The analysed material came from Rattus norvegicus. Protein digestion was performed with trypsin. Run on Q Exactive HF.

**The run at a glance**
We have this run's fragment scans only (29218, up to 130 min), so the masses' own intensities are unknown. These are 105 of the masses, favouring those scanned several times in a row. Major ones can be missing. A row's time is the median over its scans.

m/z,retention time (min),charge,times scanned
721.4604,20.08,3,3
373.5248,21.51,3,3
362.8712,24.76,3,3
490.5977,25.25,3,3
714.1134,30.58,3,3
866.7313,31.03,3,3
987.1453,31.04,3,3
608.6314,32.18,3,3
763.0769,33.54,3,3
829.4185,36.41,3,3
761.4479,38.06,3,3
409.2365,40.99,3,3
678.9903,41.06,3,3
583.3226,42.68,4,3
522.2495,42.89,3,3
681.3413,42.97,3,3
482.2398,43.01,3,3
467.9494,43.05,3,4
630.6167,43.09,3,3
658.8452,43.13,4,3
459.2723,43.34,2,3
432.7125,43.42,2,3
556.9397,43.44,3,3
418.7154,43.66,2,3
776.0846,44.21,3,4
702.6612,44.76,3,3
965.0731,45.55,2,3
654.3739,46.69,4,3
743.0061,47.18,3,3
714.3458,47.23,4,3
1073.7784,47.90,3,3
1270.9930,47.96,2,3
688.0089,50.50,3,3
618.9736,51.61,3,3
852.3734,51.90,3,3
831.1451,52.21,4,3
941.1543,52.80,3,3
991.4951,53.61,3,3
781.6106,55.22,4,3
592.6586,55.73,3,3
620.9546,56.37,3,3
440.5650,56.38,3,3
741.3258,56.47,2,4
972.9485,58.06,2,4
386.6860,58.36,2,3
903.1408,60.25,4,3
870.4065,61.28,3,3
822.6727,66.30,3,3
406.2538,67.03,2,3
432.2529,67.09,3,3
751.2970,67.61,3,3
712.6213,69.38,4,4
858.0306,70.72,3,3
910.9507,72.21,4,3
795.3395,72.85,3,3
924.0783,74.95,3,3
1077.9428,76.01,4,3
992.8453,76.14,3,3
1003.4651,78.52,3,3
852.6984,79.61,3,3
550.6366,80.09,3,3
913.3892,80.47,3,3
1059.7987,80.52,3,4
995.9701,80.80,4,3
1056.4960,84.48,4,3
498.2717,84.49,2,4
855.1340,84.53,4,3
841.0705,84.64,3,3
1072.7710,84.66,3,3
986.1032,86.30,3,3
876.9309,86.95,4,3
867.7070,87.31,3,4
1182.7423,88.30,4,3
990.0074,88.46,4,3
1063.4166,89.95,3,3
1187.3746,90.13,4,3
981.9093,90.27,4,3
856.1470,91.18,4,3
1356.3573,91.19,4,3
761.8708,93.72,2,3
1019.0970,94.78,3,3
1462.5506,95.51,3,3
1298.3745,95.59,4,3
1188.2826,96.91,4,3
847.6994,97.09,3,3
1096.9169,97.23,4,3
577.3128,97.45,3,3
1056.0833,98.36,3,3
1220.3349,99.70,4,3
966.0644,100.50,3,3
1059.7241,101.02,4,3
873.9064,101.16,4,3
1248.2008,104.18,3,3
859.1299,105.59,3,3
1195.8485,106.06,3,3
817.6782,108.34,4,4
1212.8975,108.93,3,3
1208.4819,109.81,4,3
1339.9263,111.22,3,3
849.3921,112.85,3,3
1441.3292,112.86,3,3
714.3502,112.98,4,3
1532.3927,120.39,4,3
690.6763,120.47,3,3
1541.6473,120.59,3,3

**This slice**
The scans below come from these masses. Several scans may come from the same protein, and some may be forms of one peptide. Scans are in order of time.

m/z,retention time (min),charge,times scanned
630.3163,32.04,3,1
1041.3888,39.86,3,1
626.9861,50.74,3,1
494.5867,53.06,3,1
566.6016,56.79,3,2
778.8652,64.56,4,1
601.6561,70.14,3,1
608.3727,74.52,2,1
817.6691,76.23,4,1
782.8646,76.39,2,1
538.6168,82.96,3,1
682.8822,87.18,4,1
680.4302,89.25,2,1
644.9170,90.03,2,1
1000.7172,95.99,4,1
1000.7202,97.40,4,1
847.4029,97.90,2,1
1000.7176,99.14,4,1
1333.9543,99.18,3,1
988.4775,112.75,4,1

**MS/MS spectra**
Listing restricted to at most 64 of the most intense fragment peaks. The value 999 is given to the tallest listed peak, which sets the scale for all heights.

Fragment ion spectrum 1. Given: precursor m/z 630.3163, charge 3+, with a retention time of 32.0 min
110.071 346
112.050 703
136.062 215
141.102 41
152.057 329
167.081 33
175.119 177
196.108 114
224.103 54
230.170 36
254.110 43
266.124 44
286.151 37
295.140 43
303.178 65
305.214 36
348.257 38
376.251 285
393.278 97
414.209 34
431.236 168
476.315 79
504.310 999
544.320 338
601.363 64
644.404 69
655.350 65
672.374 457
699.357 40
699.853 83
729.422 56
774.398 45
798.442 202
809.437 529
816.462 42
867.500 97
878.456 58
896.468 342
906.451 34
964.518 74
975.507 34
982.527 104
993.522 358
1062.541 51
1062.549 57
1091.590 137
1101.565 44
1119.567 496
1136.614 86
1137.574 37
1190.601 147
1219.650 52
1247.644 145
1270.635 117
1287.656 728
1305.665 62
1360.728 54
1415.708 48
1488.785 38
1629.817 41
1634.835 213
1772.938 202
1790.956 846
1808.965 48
Putative peptide: [TMTpro]-AQPAGS[Phospho]PSHQIQQR
Match probability: 99%
Ion assignments:
110.071,imm(H)
175.119,y1
266.124,internal-HQ
286.151,y2-NH3
303.178,y2
305.214,tag ion
348.257,a1
376.251,b1
414.209,y3-NH3
431.236,y3
476.315,a2
504.310,b2
544.320,y4
601.363,b3
655.350,y5-NH3
672.374,y5
729.422,b5
798.442,b6-H3PO4
809.437,y6
878.456,y7-H2O
896.468,y7
975.507,y8-H2O
982.527,b8-H3PO4
993.522,y8
1062.541,y9-H3PO4
1190.601,y11-H3PO4
1247.644,b10-H3PO4
1287.656,y12-H3PO4
1360.728,b11-H3PO4
1415.708,y13-H3PO4
1488.785,b12-H3PO4

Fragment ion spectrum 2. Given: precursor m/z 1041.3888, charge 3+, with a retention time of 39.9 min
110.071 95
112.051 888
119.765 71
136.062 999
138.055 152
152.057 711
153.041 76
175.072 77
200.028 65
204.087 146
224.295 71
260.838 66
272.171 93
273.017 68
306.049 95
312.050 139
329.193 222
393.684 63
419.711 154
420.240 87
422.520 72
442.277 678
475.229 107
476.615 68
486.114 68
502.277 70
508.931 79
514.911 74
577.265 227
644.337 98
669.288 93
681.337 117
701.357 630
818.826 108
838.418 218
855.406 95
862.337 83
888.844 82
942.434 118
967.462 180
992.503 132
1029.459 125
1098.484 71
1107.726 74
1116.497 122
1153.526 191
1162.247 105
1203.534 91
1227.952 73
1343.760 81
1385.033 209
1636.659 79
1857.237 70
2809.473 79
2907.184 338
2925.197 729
Putative peptide: [TMTpro]-DSSSSSSSSSSDS[Phospho]DS[Phospho]DGEEHGSDIGPR
Match probability: 50%
Other possibilities: [TMTpro]-DSSSSSSSSSS[Phospho]DSDS[Phospho]DGEEHGSDIGPR (40%)
Ion assignments (top candidate):
110.071,imm(H)
272.171,y2
329.193,y3
419.711,y8++
420.240,b1
442.277,y4
475.229,y9-H2O++
577.265,y11++
644.337,y6
669.288,y13-H3PO4++
681.337,b4
701.357,y7
838.418,y8
855.406,b6
942.434,b7
967.462,y9
1029.459,b8
1098.484,b9-H2O
1116.497,b9
1153.526,y11
1203.534,b10

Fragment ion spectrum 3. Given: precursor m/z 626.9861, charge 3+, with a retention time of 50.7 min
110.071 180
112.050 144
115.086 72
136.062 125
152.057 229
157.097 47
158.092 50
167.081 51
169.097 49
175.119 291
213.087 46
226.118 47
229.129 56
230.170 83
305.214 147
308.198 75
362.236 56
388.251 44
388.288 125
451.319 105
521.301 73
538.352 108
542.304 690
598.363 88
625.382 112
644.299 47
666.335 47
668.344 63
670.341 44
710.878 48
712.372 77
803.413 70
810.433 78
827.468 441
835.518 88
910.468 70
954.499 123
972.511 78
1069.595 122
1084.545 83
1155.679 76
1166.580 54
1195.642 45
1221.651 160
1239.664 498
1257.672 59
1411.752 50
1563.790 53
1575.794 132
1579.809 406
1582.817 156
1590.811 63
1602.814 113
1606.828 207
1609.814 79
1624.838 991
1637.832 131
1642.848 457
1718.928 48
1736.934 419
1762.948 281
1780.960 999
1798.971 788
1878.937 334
Putative peptide: [TMTpro]-GPRPDLETS[Phospho]PGAAAR
Match probability: 80%
Other possibilities: [TMTpro]-GPRPDLET[Phospho]SPGAAAR (10%)
Ion assignments (top candidate):
158.092,y1-NH3
175.119,y1
226.118,internal-PGA
229.129,y2-NH3
305.214,tag ion
308.198,b3++
362.236,b1
542.304,y6
598.363,b3-NH3
712.372,y8-H3PO4
827.468,b5
954.499,y10-H3PO4
1069.595,b7
1166.580,y12-H3PO4
1239.664,b9-H3PO4
1878.937,prec

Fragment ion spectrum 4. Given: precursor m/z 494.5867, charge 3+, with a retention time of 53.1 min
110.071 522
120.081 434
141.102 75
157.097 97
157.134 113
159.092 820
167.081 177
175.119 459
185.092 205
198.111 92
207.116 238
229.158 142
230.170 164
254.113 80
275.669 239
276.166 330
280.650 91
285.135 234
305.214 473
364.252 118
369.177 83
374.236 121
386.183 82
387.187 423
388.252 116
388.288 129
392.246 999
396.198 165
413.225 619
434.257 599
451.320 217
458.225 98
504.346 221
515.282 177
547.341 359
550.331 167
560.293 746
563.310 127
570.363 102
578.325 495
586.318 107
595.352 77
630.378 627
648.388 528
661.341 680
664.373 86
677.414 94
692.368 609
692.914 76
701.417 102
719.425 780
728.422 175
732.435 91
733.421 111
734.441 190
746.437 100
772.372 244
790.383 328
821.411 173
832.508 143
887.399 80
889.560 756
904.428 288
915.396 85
Putative peptide: [TMTpro]-SWNETFHTR
Match probability: 99%
Ion assignments:
110.071,imm(H)
120.081,imm(F)
159.092,imm(W)
175.119,y1
198.111,y3-H2O++
207.116,y3++
276.166,y2
280.650,y4++
285.135,internal-FH
305.214,tag ion
364.252,a1
386.183,internal-TFH
392.246,b1
396.198,y3-NH3
413.225,y3
550.331,a2
560.293,y4
578.325,b2
661.341,y5
664.373,a3
692.368,b3
772.372,y6-H2O
790.383,y6
821.411,b4
887.399,y7-NH3
904.428,y7

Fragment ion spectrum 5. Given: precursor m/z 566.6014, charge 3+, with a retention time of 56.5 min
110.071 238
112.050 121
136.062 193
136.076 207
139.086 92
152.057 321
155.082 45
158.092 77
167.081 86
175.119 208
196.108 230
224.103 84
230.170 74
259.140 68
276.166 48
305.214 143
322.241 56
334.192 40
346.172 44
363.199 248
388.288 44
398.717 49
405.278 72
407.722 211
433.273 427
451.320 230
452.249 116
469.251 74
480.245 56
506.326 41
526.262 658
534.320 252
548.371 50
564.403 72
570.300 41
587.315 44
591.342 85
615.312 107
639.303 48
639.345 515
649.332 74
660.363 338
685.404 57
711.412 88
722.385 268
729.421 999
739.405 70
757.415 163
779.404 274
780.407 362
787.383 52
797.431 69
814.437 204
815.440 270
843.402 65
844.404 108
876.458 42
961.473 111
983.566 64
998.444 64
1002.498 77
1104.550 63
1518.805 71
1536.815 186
Putative peptide: [TMTpro]-QTGS[Phospho]PGM[Oxidation]IYSTR
Match probability: 99%
Ion assignments:
136.076,imm(Y)
158.092,y1-NH3
175.119,y1
259.140,y2-NH3
276.166,y2
305.214,tag ion
346.172,y3-NH3
363.199,y3
405.278,a1
433.273,b1
506.326,a2
526.262,y4
534.320,b2
591.342,b3
639.345,y5
660.363,b4-H3PO4
722.385,y6-CH4SO
757.415,b5-H3PO4
779.404,y7-CH4SO
814.437,b6-H3PO4
843.402,y7
876.458,y8-CH4SO
961.473,b7-H3PO4

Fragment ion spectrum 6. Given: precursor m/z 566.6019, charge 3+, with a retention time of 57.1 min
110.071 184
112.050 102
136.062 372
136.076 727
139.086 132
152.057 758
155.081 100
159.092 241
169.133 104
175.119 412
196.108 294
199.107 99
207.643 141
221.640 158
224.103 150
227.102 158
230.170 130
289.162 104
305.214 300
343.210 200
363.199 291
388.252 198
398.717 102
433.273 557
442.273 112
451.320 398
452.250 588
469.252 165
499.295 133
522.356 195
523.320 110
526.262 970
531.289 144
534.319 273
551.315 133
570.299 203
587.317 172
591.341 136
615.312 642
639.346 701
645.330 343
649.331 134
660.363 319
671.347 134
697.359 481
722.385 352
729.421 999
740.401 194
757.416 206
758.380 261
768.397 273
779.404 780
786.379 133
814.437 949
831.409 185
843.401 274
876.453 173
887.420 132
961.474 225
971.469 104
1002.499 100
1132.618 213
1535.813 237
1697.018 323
The same precursor as scan 5. The peaks in common include that scan's b1, b2, b3, y1, y3, y4, y5 and y7.
Putative peptide: [TMTpro]-QTGS[Phospho]PGM[Oxidation]IYSTR
Match probability: 99%
Ion assignments:
136.076,imm(Y)
175.119,y1
305.214,tag ion
363.199,y3
433.273,b1
526.262,y4
534.319,b2
591.341,b3
639.346,y5
660.363,b4-H3PO4
722.385,y6-CH4SO
757.416,b5-H3PO4
779.404,y7-CH4SO
786.379,y6
814.437,b6-H3PO4
843.401,y7
876.453,y8-CH4SO
961.474,b7-H3PO4

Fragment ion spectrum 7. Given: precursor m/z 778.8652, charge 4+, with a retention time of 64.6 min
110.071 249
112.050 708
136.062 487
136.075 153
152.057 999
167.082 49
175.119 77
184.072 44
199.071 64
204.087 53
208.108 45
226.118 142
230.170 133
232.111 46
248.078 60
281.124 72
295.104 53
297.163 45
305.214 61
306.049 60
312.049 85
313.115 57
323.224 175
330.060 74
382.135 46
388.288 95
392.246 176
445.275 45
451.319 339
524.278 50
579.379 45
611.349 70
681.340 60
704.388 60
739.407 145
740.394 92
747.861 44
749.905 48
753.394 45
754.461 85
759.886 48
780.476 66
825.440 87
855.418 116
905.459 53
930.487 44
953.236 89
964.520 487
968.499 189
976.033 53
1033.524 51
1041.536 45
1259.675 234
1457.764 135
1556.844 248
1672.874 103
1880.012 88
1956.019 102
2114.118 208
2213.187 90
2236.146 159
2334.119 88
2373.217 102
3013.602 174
Putative peptide: [TMTpro]-SPSQNSQQSFDSSS[Phospho]PPTPQC[Carbamidomethyl]QK[TMTpro] picked at isotope +2
Match probability: 40%
Other possibilities: [TMTpro]-SPSQNSQQS[Phospho]FDSSSPPTPQC[Carbamidomethyl]QK[TMTpro] picked at isotope +2 (20%); [TMTpro]-SPSQNSQQSFDS[Phospho]SSPPTPQC[Carbamidomethyl]QK[TMTpro] picked at isotope +2 (15%); [TMTpro]-SPSQNSQQSFDSS[Phospho]SPPTPQC[Carbamidomethyl]QK[TMTpro] picked at isotope +2 (10%)
Ion assignments (top candidate):
305.214,tag ion
392.246,b1
451.319,y1
524.278,y6-H2O++
579.379,y2
704.388,b4
739.407,y3
905.459,b6
964.520,y5
1033.524,b7
1259.675,y8

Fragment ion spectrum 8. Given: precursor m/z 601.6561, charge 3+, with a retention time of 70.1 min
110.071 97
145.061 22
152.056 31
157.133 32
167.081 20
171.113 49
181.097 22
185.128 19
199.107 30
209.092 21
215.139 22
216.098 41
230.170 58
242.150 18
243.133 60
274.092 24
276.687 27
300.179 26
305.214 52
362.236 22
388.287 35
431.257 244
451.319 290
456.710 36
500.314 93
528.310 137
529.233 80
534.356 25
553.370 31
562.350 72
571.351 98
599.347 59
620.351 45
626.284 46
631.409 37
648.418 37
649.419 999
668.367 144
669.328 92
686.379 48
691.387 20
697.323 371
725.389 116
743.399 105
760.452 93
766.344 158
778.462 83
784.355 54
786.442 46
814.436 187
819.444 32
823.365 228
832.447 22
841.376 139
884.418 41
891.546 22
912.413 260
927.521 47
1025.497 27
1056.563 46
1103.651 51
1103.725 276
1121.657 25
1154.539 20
Putative peptide: [TMTpro]-GS[Phospho]PASGALEPTK[TMTpro]
Match probability: 99%
Ion assignments:
145.061,internal-SG
157.133,internal-AL-CO
171.113,internal-PT-CO
181.097,internal-PT-H2O
185.128,internal-AL
199.107,internal-PT
215.139,internal-LE-CO
216.098,internal-ASG
242.150,internal-GAL
243.133,internal-LE
276.687,y2++
305.214,tag ion
362.236,b1
431.257,b2-H3PO4
451.319,y1
528.310,b3-H3PO4
529.233,b2
534.356,y2-H2O
599.347,b4-H3PO4
626.284,b3
631.409,y3-H2O
649.419,y3
669.328,a4
686.379,b5-H3PO4
697.323,b4
743.399,b6-H3PO4
760.452,y4-H2O
766.344,b5-H2O
778.462,y4
784.355,b5
814.436,b7-H3PO4
823.365,b6-H2O
841.376,b6
884.418,a7
891.546,y5
912.413,b7
927.521,b8-H3PO4
1025.497,b8
1056.563,b9-H3PO4
1154.539,b9

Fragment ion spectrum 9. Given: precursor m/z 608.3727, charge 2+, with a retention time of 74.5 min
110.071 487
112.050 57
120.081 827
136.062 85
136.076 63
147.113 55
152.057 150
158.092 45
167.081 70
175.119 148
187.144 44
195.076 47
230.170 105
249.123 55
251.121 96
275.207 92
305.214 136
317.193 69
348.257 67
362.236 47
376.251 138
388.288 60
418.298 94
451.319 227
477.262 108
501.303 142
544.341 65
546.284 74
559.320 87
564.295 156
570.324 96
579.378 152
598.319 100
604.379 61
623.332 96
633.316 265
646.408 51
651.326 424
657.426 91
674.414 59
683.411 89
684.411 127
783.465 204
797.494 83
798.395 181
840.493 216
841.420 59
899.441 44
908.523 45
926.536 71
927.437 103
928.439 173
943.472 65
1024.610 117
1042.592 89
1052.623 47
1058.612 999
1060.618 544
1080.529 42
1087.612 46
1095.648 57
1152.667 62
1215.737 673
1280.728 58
Putative peptide: [TMTpro]-APALLEAAR
Match probability: 90%
Ion assignments:
158.092,y1-NH3
175.119,y1
305.214,tag ion
317.193,y3
348.257,a1
376.251,b1
544.341,b3
559.320,y5
657.426,b4
840.493,y8
1215.737,prec

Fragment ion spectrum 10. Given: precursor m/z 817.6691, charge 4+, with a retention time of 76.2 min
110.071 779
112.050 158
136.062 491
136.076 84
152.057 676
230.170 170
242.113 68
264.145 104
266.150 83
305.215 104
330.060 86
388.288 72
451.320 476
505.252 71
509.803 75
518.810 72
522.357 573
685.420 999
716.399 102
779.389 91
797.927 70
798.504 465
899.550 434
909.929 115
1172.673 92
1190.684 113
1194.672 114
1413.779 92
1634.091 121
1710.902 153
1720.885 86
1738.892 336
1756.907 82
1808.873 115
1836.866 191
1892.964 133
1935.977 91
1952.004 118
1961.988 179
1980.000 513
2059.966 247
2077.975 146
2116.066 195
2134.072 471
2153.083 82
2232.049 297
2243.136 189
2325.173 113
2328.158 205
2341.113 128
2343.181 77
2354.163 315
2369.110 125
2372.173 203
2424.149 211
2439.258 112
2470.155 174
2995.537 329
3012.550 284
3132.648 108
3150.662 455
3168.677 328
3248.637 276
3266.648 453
Putative peptide: [TMTpro]-T[Phospho]SSESIYSRPGSSIPGSPGHTIYAK[TMTpro]
Match probability: 40%
Other possibilities: [TMTpro]-TS[Phospho]SESIYSRPGSSIPGSPGHTIYAK[TMTpro] (25%); [TMTpro]-TSS[Phospho]ESIYSRPGSSIPGSPGHTIYAK[TMTpro] (15%)
Ion assignments (top candidate):
110.071,imm(H)
136.076,imm(Y)
242.113,internal-PGS
305.215,tag ion
451.320,y1
509.803,y6-H2O++
518.810,y6++
522.357,y2
685.420,y3
716.399,y11++
798.504,y4
899.550,y5
909.929,b14-H2O++
1172.673,y8-H2O
1190.684,y8
1413.779,y11-H2O
1738.892,b14-H3PO4
1808.873,a14
1836.866,b14
1892.964,b16-H3PO4
1980.000,b17-H3PO4
2059.966,b17-H2O
2077.975,b17
2134.072,b19-H3PO4
2232.049,b19
2341.113,a20
2369.110,b20
2372.173,b21-H3PO4
2470.155,b21

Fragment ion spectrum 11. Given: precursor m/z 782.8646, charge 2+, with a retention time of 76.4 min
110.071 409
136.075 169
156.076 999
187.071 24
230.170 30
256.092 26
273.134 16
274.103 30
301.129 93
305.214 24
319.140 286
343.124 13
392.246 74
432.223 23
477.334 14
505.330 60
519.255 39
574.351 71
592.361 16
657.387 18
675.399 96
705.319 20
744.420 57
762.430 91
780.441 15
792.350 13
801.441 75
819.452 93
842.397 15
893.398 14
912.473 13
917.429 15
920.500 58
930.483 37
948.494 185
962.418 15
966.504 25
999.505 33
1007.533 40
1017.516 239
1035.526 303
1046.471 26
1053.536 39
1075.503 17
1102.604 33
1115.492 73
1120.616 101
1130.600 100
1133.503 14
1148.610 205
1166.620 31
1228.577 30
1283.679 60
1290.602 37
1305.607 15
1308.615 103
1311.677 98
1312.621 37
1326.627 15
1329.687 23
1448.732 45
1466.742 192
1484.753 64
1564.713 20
Putative peptide: [TMTpro]-SLS[Phospho]TSGESLYH
Match probability: 85%
Other possibilities: [TMTpro]-SLST[Phospho]SGESLYH (15%)
Ion assignments (top candidate):
110.071,imm(H)
136.075,imm(Y)
156.076,y1
187.071,internal-GE
256.092,internal-SGE-H2O
274.103,internal-SGE
301.129,y2-H2O
305.214,tag ion
319.140,y2
392.246,b1
432.223,y3
477.334,a2
505.330,b2
519.255,y4
574.351,b3-H3PO4
675.399,b4-H3PO4
705.319,y6
762.430,b5-H3PO4
792.350,y7
819.452,b6-H3PO4
842.397,b5-H2O
893.398,y8
917.429,b6
948.494,b7-H3PO4
962.418,y9-H3PO4
1035.526,b8-H3PO4
1046.471,b7
1075.503,y10-H3PO4
1115.492,b8-H2O
1133.503,b8
1148.610,b9-H3PO4
1228.577,b9-H2O
1311.677,b10-H3PO4
1564.713,prec

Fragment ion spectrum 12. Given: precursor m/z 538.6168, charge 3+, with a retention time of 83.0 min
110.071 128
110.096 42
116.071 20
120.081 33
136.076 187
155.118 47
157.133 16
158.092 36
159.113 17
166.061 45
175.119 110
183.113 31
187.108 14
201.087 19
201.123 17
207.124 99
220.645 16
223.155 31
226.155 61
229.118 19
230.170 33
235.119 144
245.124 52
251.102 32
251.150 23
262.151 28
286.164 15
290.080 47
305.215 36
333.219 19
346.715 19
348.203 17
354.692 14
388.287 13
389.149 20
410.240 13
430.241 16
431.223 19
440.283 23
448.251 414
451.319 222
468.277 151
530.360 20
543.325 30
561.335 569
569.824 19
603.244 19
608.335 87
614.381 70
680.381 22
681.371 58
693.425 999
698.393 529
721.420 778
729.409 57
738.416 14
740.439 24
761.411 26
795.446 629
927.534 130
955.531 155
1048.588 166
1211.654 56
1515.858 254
Putative peptide: [TMTpro]-YAS[Phospho]LPHISVSR
Match probability: 99%
Ion assignments:
110.071,imm(H)
136.076,imm(Y)
158.092,y1-NH3
159.113,internal-SV-CO
175.119,y1
183.113,internal-IS-H2O
187.108,internal-SV
201.123,internal-IS
207.124,internal-PH-CO
223.155,internal-HI-CO
235.119,internal-PH
245.124,y2-NH3
251.150,internal-HI
262.151,y2
305.215,tag ion
348.203,internal-LPH
430.241,y4-H2O
431.223,y4-NH3
440.283,a1
448.251,y4
468.277,b1
543.325,y5-H2O
561.335,y5
608.335,b3-H3PO4
680.381,y6-H2O
681.371,y6-NH3
698.393,y6
721.420,b4-H3PO4
795.446,y7
955.531,b6-H3PO4
1048.588,y10-H3PO4

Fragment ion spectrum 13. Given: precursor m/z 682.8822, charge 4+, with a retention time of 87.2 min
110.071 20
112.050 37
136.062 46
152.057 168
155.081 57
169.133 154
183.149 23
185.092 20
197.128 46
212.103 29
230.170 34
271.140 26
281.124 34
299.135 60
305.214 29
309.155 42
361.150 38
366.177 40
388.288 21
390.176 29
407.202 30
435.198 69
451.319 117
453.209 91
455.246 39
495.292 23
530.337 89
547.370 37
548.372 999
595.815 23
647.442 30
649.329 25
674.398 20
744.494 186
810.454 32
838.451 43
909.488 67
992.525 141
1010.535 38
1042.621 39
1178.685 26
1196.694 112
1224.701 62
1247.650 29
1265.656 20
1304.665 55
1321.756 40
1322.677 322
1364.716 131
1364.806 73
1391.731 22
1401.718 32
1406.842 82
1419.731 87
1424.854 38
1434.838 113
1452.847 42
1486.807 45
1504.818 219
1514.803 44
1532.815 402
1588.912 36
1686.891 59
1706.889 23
Putative peptide: [TMTpro]-RS[Phospho]PLATPTGGPLPGPGGSPVPK[TMTpro]
Match probability: 99%
Ion assignments:
155.081,internal-GP
169.133,internal-PV-CO
185.092,internal-SP
197.128,internal-PV
212.103,internal-GGP
299.135,internal-PGGS
305.214,tag ion
309.155,internal-PGPG
366.177,internal-PGPGG
451.319,y1
453.209,internal-PGPGGS
455.246,b5++
530.337,b2-H3PO4
548.372,y2
595.815,b8-H2O++
647.442,y3
744.494,y4
810.454,a4
838.451,b4
909.488,b5
992.525,b6-H2O
1010.535,b6
1042.621,y8
1178.685,y10-H2O
1196.694,y10
1224.701,b10-H3PO4
1247.650,b9-H2O
1265.656,b9
1304.665,b10-H2O
1321.756,b11-H3PO4
1322.677,b10
1391.731,a11
1401.718,b11-H2O
1406.842,y12
1419.731,b11
1434.838,b12-H3PO4
1504.818,a12
1514.803,b12-H2O
1532.815,b12
1588.912,b14-H3PO4
1686.891,b14

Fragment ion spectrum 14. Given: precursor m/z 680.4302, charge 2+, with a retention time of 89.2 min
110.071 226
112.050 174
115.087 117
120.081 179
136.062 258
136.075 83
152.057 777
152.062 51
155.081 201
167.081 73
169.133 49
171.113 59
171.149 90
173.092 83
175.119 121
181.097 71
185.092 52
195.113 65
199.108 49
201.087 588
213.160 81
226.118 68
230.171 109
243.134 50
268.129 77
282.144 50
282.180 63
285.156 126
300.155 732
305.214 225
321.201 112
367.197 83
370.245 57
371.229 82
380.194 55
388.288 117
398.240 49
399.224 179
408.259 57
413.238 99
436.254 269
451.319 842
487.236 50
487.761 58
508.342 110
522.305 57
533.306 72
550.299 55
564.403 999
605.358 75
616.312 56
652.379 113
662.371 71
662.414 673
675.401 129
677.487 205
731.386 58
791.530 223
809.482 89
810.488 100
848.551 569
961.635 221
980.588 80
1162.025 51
Putative peptide: AEVVLGNIIK[TMTpro]
Match probability: 99%
Ion assignments:
171.113,internal-LG
173.092,a2
201.087,b2
213.160,internal-VL
282.144,b3-H2O
285.156,internal-LGN
300.155,b3
305.214,tag ion
371.229,a4
398.240,internal-LGNI
399.224,b4
451.319,y1
564.403,y2
677.487,y3
791.530,y4
848.551,y5
961.635,y6

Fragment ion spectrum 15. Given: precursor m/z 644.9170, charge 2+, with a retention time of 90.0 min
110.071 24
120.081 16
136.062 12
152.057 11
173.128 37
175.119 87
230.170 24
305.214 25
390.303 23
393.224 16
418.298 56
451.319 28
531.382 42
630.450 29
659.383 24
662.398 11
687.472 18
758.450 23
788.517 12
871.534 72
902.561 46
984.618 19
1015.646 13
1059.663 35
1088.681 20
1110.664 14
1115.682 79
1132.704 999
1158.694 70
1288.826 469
Putative peptide: [TMTpro]-ILVGTNLVR
Match probability: 99%
Ion assignments:
175.119,y1
305.214,tag ion
390.303,a1
418.298,b1
531.382,b2
630.450,b3
659.383,y6
687.472,b4
758.450,y7
788.517,b5
871.534,y8
902.561,b6
1015.646,b7
1288.826,prec

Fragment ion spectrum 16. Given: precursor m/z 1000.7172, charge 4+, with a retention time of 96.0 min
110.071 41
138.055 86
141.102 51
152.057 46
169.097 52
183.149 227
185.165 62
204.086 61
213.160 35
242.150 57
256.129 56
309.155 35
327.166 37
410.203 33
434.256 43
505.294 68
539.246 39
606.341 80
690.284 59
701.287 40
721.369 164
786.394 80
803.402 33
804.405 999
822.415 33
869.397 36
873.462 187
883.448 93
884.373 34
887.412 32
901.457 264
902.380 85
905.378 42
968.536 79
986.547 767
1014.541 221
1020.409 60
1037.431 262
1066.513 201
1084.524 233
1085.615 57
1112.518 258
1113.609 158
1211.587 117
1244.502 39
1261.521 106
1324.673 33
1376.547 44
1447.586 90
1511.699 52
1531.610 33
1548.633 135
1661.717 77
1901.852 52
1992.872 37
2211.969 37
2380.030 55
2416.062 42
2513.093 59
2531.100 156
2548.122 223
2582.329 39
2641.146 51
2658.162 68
Putative peptide: [TMTpro]-EATDT[Phospho]PIVIQPASATETTQLTADSHPSYHTDGFN
Match probability: 99%
Ion assignments:
110.071,imm(H)
141.102,internal-PA-CO
169.097,internal-PA
185.165,internal-IV-CO
213.160,internal-IV
242.150,internal-IQ
256.129,internal-PAS
327.166,internal-PASA
434.256,b1
505.294,b2
606.341,b3
690.284,y6
701.287,internal-PSYHTD
721.369,b4
804.405,b5-H3PO4
884.373,b5-H2O
901.457,b6-H3PO4
902.380,b5
1014.541,b7-H3PO4
1020.409,y9-NH3
1037.431,y9
1084.524,a7
1112.518,b7
1113.609,b8-H3PO4
1211.587,b8
1244.502,y11-NH3
1261.521,y11
1324.673,b9
1376.547,y12
1447.586,y13
1531.610,y14-NH3
1548.633,y14
1661.717,y15
2380.030,y22
2531.100,y24-NH3
2548.122,y24
2658.162,y25-H2O

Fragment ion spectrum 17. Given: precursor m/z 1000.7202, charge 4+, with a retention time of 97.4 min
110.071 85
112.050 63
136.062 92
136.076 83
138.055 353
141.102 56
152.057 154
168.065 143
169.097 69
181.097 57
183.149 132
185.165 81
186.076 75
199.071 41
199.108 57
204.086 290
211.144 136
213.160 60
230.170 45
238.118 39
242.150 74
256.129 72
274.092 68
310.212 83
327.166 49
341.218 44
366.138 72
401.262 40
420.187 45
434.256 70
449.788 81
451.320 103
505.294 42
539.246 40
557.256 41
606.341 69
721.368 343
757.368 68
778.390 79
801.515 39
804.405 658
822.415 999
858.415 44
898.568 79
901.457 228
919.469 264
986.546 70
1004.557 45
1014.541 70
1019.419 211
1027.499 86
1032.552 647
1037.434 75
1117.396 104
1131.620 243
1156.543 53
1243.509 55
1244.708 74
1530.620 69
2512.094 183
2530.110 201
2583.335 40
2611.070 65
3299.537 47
The same precursor as scan 16. A modification may sit on another residue here, which would move the fragments between the two sites. Recurring here: that scan's b1, b2, b3 and b4.
Putative peptide: [TMTpro]-EATDTPIVIQPASATETTQLTADSHPS[Phospho]YHTDGFN
Match probability: 60%
Other possibilities: [TMTpro]-EATDTPIVIQPASATETTQLTADSHPSYHT[Phospho]DGFN (25%)
Ion assignments (top candidate):
110.071,imm(H)
136.076,imm(Y)
141.102,internal-PA-CO
169.097,internal-PA
181.097,internal-TP-H2O
183.149,internal-PI-CO
185.165,internal-IV-CO
199.108,internal-TP
211.144,internal-PI
213.160,internal-IV
238.118,internal-PAS-H2O
242.150,internal-IQ
256.129,internal-PAS
310.212,internal-PIV
327.166,internal-PASA
341.218,internal-VIQ
434.256,b1
505.294,b2
557.256,internal-PASATE
606.341,b3
721.368,b4
804.405,b5-H2O
822.415,b5
901.457,b6-H2O
919.469,b6
1004.557,a7
1014.541,b7-H2O
1019.419,y9-H3PO4
1032.552,b7
1117.396,y9
1131.620,b8
1243.509,y11-H3PO4
1244.708,b9
1530.620,y14-H3PO4
2530.110,y24-H3PO4
2611.070,y24-NH3

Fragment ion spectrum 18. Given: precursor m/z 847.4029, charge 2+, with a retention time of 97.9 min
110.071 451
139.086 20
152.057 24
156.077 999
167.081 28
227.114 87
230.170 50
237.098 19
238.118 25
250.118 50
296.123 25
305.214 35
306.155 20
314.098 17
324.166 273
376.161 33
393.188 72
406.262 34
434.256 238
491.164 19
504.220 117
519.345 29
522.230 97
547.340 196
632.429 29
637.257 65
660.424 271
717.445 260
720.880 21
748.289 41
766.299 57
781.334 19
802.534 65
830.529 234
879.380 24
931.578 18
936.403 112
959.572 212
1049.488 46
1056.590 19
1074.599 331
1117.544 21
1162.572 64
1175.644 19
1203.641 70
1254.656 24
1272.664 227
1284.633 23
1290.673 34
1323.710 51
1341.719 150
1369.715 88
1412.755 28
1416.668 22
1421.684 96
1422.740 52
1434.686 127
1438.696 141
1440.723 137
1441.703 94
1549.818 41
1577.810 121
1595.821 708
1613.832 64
Putative peptide: [TMTpro]-ELLGLEDES[Phospho]PAH
Match probability: 99%
Ion assignments:
110.071,imm(H)
156.077,y1
227.114,y2
305.214,tag ion
306.155,y3-H2O
324.166,y3
393.188,y4-H3PO4
406.262,a1
434.256,b1
491.164,y4
519.345,a2
522.230,y5-H3PO4
547.340,b2
632.429,a3
637.257,y6-H3PO4
660.424,b3
717.445,b4
766.299,y7-H3PO4
802.534,a5
830.529,b5
879.380,y8-H3PO4
931.578,a6
936.403,y9-H3PO4
959.572,b6
1049.488,y10-H3PO4
1056.590,b7-H2O
1074.599,b7
1162.572,y11-H3PO4
1175.644,a8
1203.641,b8
1272.664,b9-H3PO4
1369.715,b10-H3PO4

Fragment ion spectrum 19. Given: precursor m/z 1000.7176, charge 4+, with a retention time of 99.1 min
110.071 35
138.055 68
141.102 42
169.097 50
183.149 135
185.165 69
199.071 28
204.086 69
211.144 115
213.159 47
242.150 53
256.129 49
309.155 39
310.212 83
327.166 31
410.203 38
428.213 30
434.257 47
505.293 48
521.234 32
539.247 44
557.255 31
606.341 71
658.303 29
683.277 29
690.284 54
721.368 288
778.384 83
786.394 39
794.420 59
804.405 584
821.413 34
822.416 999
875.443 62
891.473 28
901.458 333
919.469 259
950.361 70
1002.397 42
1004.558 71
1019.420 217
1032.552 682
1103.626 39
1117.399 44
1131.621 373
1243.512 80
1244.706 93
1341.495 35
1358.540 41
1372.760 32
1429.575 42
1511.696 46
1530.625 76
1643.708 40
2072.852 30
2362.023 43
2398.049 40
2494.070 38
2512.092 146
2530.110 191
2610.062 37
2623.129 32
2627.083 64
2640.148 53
Same precursor as scan 16, but 3 min later. A modification may sit on another residue here, which would move the fragments between the two sites. Shared peaks include scan 16's b1, b2, b3, b4 and y6.
Putative peptide: [TMTpro]-EATDTPIVIQPASATETTQLTADSHPS[Phospho]YHTDGFN
Match probability: 98%
Ion assignments:
110.071,imm(H)
141.102,internal-PA-CO
169.097,internal-PA
183.149,internal-PI-CO
185.165,internal-IV-CO
211.144,internal-PI
213.159,internal-IV
242.150,internal-IQ
256.129,internal-PAS
310.212,internal-PIV
327.166,internal-PASA
428.213,internal-PASAT
434.257,b1
505.293,b2
557.255,internal-PASATE
606.341,b3
690.284,y6
721.368,b4
794.420,a5
804.405,b5-H2O
822.416,b5
891.473,a6
901.458,b6-H2O
919.469,b6
1004.558,a7
1019.420,y9-H3PO4
1032.552,b7
1103.626,a8
1117.399,y9
1131.621,b8
1243.512,y11-H3PO4
1244.706,b9
1341.495,y11
1358.540,y12-H3PO4
1372.760,b10
1429.575,y13-H3PO4
1530.625,y14-H3PO4
1643.708,y15-H3PO4
2362.023,y22-H3PO4
2530.110,y24-H3PO4
2610.062,y24-H2O

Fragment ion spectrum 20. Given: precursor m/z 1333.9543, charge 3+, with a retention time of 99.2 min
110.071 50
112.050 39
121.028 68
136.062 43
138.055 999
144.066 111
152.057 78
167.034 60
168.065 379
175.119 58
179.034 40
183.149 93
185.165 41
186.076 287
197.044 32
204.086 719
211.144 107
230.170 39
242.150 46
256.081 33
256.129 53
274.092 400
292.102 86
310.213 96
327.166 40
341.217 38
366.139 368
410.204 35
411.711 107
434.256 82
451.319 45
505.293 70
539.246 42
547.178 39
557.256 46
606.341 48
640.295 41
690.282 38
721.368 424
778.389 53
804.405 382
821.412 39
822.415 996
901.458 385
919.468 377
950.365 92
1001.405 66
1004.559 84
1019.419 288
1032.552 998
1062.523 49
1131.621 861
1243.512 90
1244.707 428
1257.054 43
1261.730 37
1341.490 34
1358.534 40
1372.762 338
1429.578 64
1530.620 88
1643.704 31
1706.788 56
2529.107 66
The same neutral mass as scan 19, at another charge and at about the same time. The peaks in common include that scan's b5, b6, b7, b8, b9, b10, y6 and y11.
Putative peptide: [TMTpro]-EATDTPIVIQPASATETTQLTADSHPS[Phospho]YHTDGFN
Match probability: 90%
Ion assignments:
110.071,imm(H)
183.149,internal-PI-CO
211.144,internal-PI
242.150,internal-IQ
256.129,internal-PAS
310.213,internal-PIV
327.166,internal-PASA
341.217,internal-VIQ
434.256,b1
505.293,b2
557.256,internal-PASATE
606.341,b3
690.282,y6
721.368,b4
804.405,b5-H2O
822.415,b5
901.458,b6-H2O
919.468,b6
1004.559,a7
1019.419,y9-H3PO4
1032.552,b7
1131.621,b8
1243.512,y11-H3PO4
1244.707,b9
1341.490,y11
1358.534,y12-H3PO4
1372.762,b10
1429.578,y13-H3PO4
1530.620,y14-H3PO4
1643.704,y15-H3PO4

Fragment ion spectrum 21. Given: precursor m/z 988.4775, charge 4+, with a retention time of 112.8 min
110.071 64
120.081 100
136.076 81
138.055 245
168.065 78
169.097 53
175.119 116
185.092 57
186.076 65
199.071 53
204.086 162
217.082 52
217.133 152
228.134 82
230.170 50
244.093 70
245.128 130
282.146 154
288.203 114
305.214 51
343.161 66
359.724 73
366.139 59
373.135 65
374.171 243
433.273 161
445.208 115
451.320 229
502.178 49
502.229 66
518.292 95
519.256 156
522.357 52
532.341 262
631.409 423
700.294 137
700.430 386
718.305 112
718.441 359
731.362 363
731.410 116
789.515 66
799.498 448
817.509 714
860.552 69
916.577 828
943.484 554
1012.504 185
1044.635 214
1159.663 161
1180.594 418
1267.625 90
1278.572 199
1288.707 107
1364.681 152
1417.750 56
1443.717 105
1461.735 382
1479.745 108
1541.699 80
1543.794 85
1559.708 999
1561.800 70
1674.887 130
Putative peptide: [TMTpro]-QVVSVVQDEESGLPFEAGSEPPSPAS[Phospho]PDNVTELR
Match probability: 99%
Ion assignments:
120.081,imm(F)
169.097,internal-PA
175.119,y1
185.092,internal-PS
199.071,internal-ES-H2O
217.082,internal-ES
217.133,internal-PF-CO
228.134,internal-VQ
244.093,internal-QD
245.128,internal-PF
282.146,internal-PPS
288.203,y2
305.214,tag ion
343.161,internal-VQD
373.135,internal-QDE
374.171,internal-PFE
433.273,b1
445.208,internal-PFEA
502.178,internal-QDEE
502.229,internal-PFEAG
518.292,y4
532.341,b2
631.409,b3
700.430,b4-H2O
718.441,b4
731.410,y6
789.515,a5
799.498,b5-H2O
817.509,b5
916.577,b6
943.484,y8
1012.504,y9-H3PO4
1044.635,b7
1159.663,b8
1180.594,y11-H3PO4
1267.625,y12-H3PO4
1278.572,y11
1288.707,b9
1364.681,y13-H3PO4
1417.750,b10
1461.735,y14-H3PO4
1541.699,y14-H2O
1543.794,b12-H2O
1559.708,y14
1561.800,b12
1674.887,b13

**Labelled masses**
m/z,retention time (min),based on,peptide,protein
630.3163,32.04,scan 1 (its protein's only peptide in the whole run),[TMTpro]-AQPAGS[Phospho]PSHQIQQR,Rbl2 (rests on one peptide)
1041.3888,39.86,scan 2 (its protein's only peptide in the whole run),[TMTpro]-DSSSSSSSSSSDS[Phospho]DS[Phospho]DGEEHGSDIGPR (site uncertain),Ndufv3 (rests on one peptide)
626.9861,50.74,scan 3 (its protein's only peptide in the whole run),[TMTpro]-GPRPDLETS[Phospho]PGAAAR (site uncertain),Carmil2 (rests on one peptide)
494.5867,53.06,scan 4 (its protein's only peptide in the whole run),[TMTpro]-SWNETFHTR,Atp5pd (rests on one peptide)
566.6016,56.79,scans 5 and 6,[TMTpro]-QTGS[Phospho]PGM[Oxidation]IYSTR,Kcnab2
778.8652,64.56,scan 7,[TMTpro]-SPSQNSQQSFDSSS[Phospho]PPTPQC[Carbamidomethyl]QK[TMTpro] picked at isotope +2 (site uncertain),Bcr
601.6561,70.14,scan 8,[TMTpro]-GS[Phospho]PASGALEPTK[TMTpro],Bcr
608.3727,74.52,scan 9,[TMTpro]-APALLEAAR,Pgbd5
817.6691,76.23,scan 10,[TMTpro]-T[Phospho]SSESIYSRPGSSIPGSPGHTIYAK[TMTpro] (site uncertain),Ablim1
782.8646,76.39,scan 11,[TMTpro]-SLS[Phospho]TSGESLYH (site uncertain),Dnajc5
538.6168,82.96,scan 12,[TMTpro]-YAS[Phospho]LPHISVSR,Apc2
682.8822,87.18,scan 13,[TMTpro]-RS[Phospho]PLATPTGGPLPGPGGSPVPK[TMTpro],Apc2
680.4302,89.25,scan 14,AEVVLGNIIK[TMTpro],Kcnab2
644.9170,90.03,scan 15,[TMTpro]-ILVGTNLVR,Vps35
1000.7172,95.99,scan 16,[TMTpro]-EATDT[Phospho]PIVIQPASATETTQLTADSHPSYHTDGFN,Dnajc5
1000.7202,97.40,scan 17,[TMTpro]-EATDTPIVIQPASATETTQLTADSHPS[Phospho]YHTDGFN (site uncertain),Dnajc5
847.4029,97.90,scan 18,[TMTpro]-ELLGLEDES[Phospho]PAH,Pgbd5
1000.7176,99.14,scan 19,[TMTpro]-EATDTPIVIQPASATETTQLTADSHPS[Phospho]YHTDGFN,Dnajc5
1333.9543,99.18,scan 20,[TMTpro]-EATDTPIVIQPASATETTQLTADSHPS[Phospho]YHTDGFN,Dnajc5
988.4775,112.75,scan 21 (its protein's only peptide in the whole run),[TMTpro]-QVVSVVQDEESGLPFEAGSEPPSPAS[Phospho]PDNVTELR,Niban2 (rests on one peptide)

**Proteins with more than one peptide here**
- Scans 5, 6 and 14: 2 peptides of Voltage-gated potassium channel subunit beta-2 (Kcnab2, P62483). These scans cover residues 17-28 and 95-104 of its 367 residues.
- Scans 7 and 8: 2 peptides of Breakpoint cluster region protein (Bcr, F1LXF1). These scans cover residues 371-392 and 474-485 of its 1270 residues.
- Scans 9 and 18: 2 peptides of PiggyBac transposable element derived 5 (Pgbd5, D3ZSZ4). These scans cover residues 12-20 and 512-523 of its 523 residues.
- Scans 11, 16, 17, 19 and 20: 2 peptides of DnaJ homolog subfamily C member 5 (Dnajc5, P60905). These scans cover residues 8-18 and 165-198 of its 198 residues.
- Scans 12 and 13: 2 peptides of APC regulator of WNT signaling pathway 2 (Apc2, A0ABK0LAD0). These scans cover residues 1974-1995 and 2183-2193 of its 2388 residues.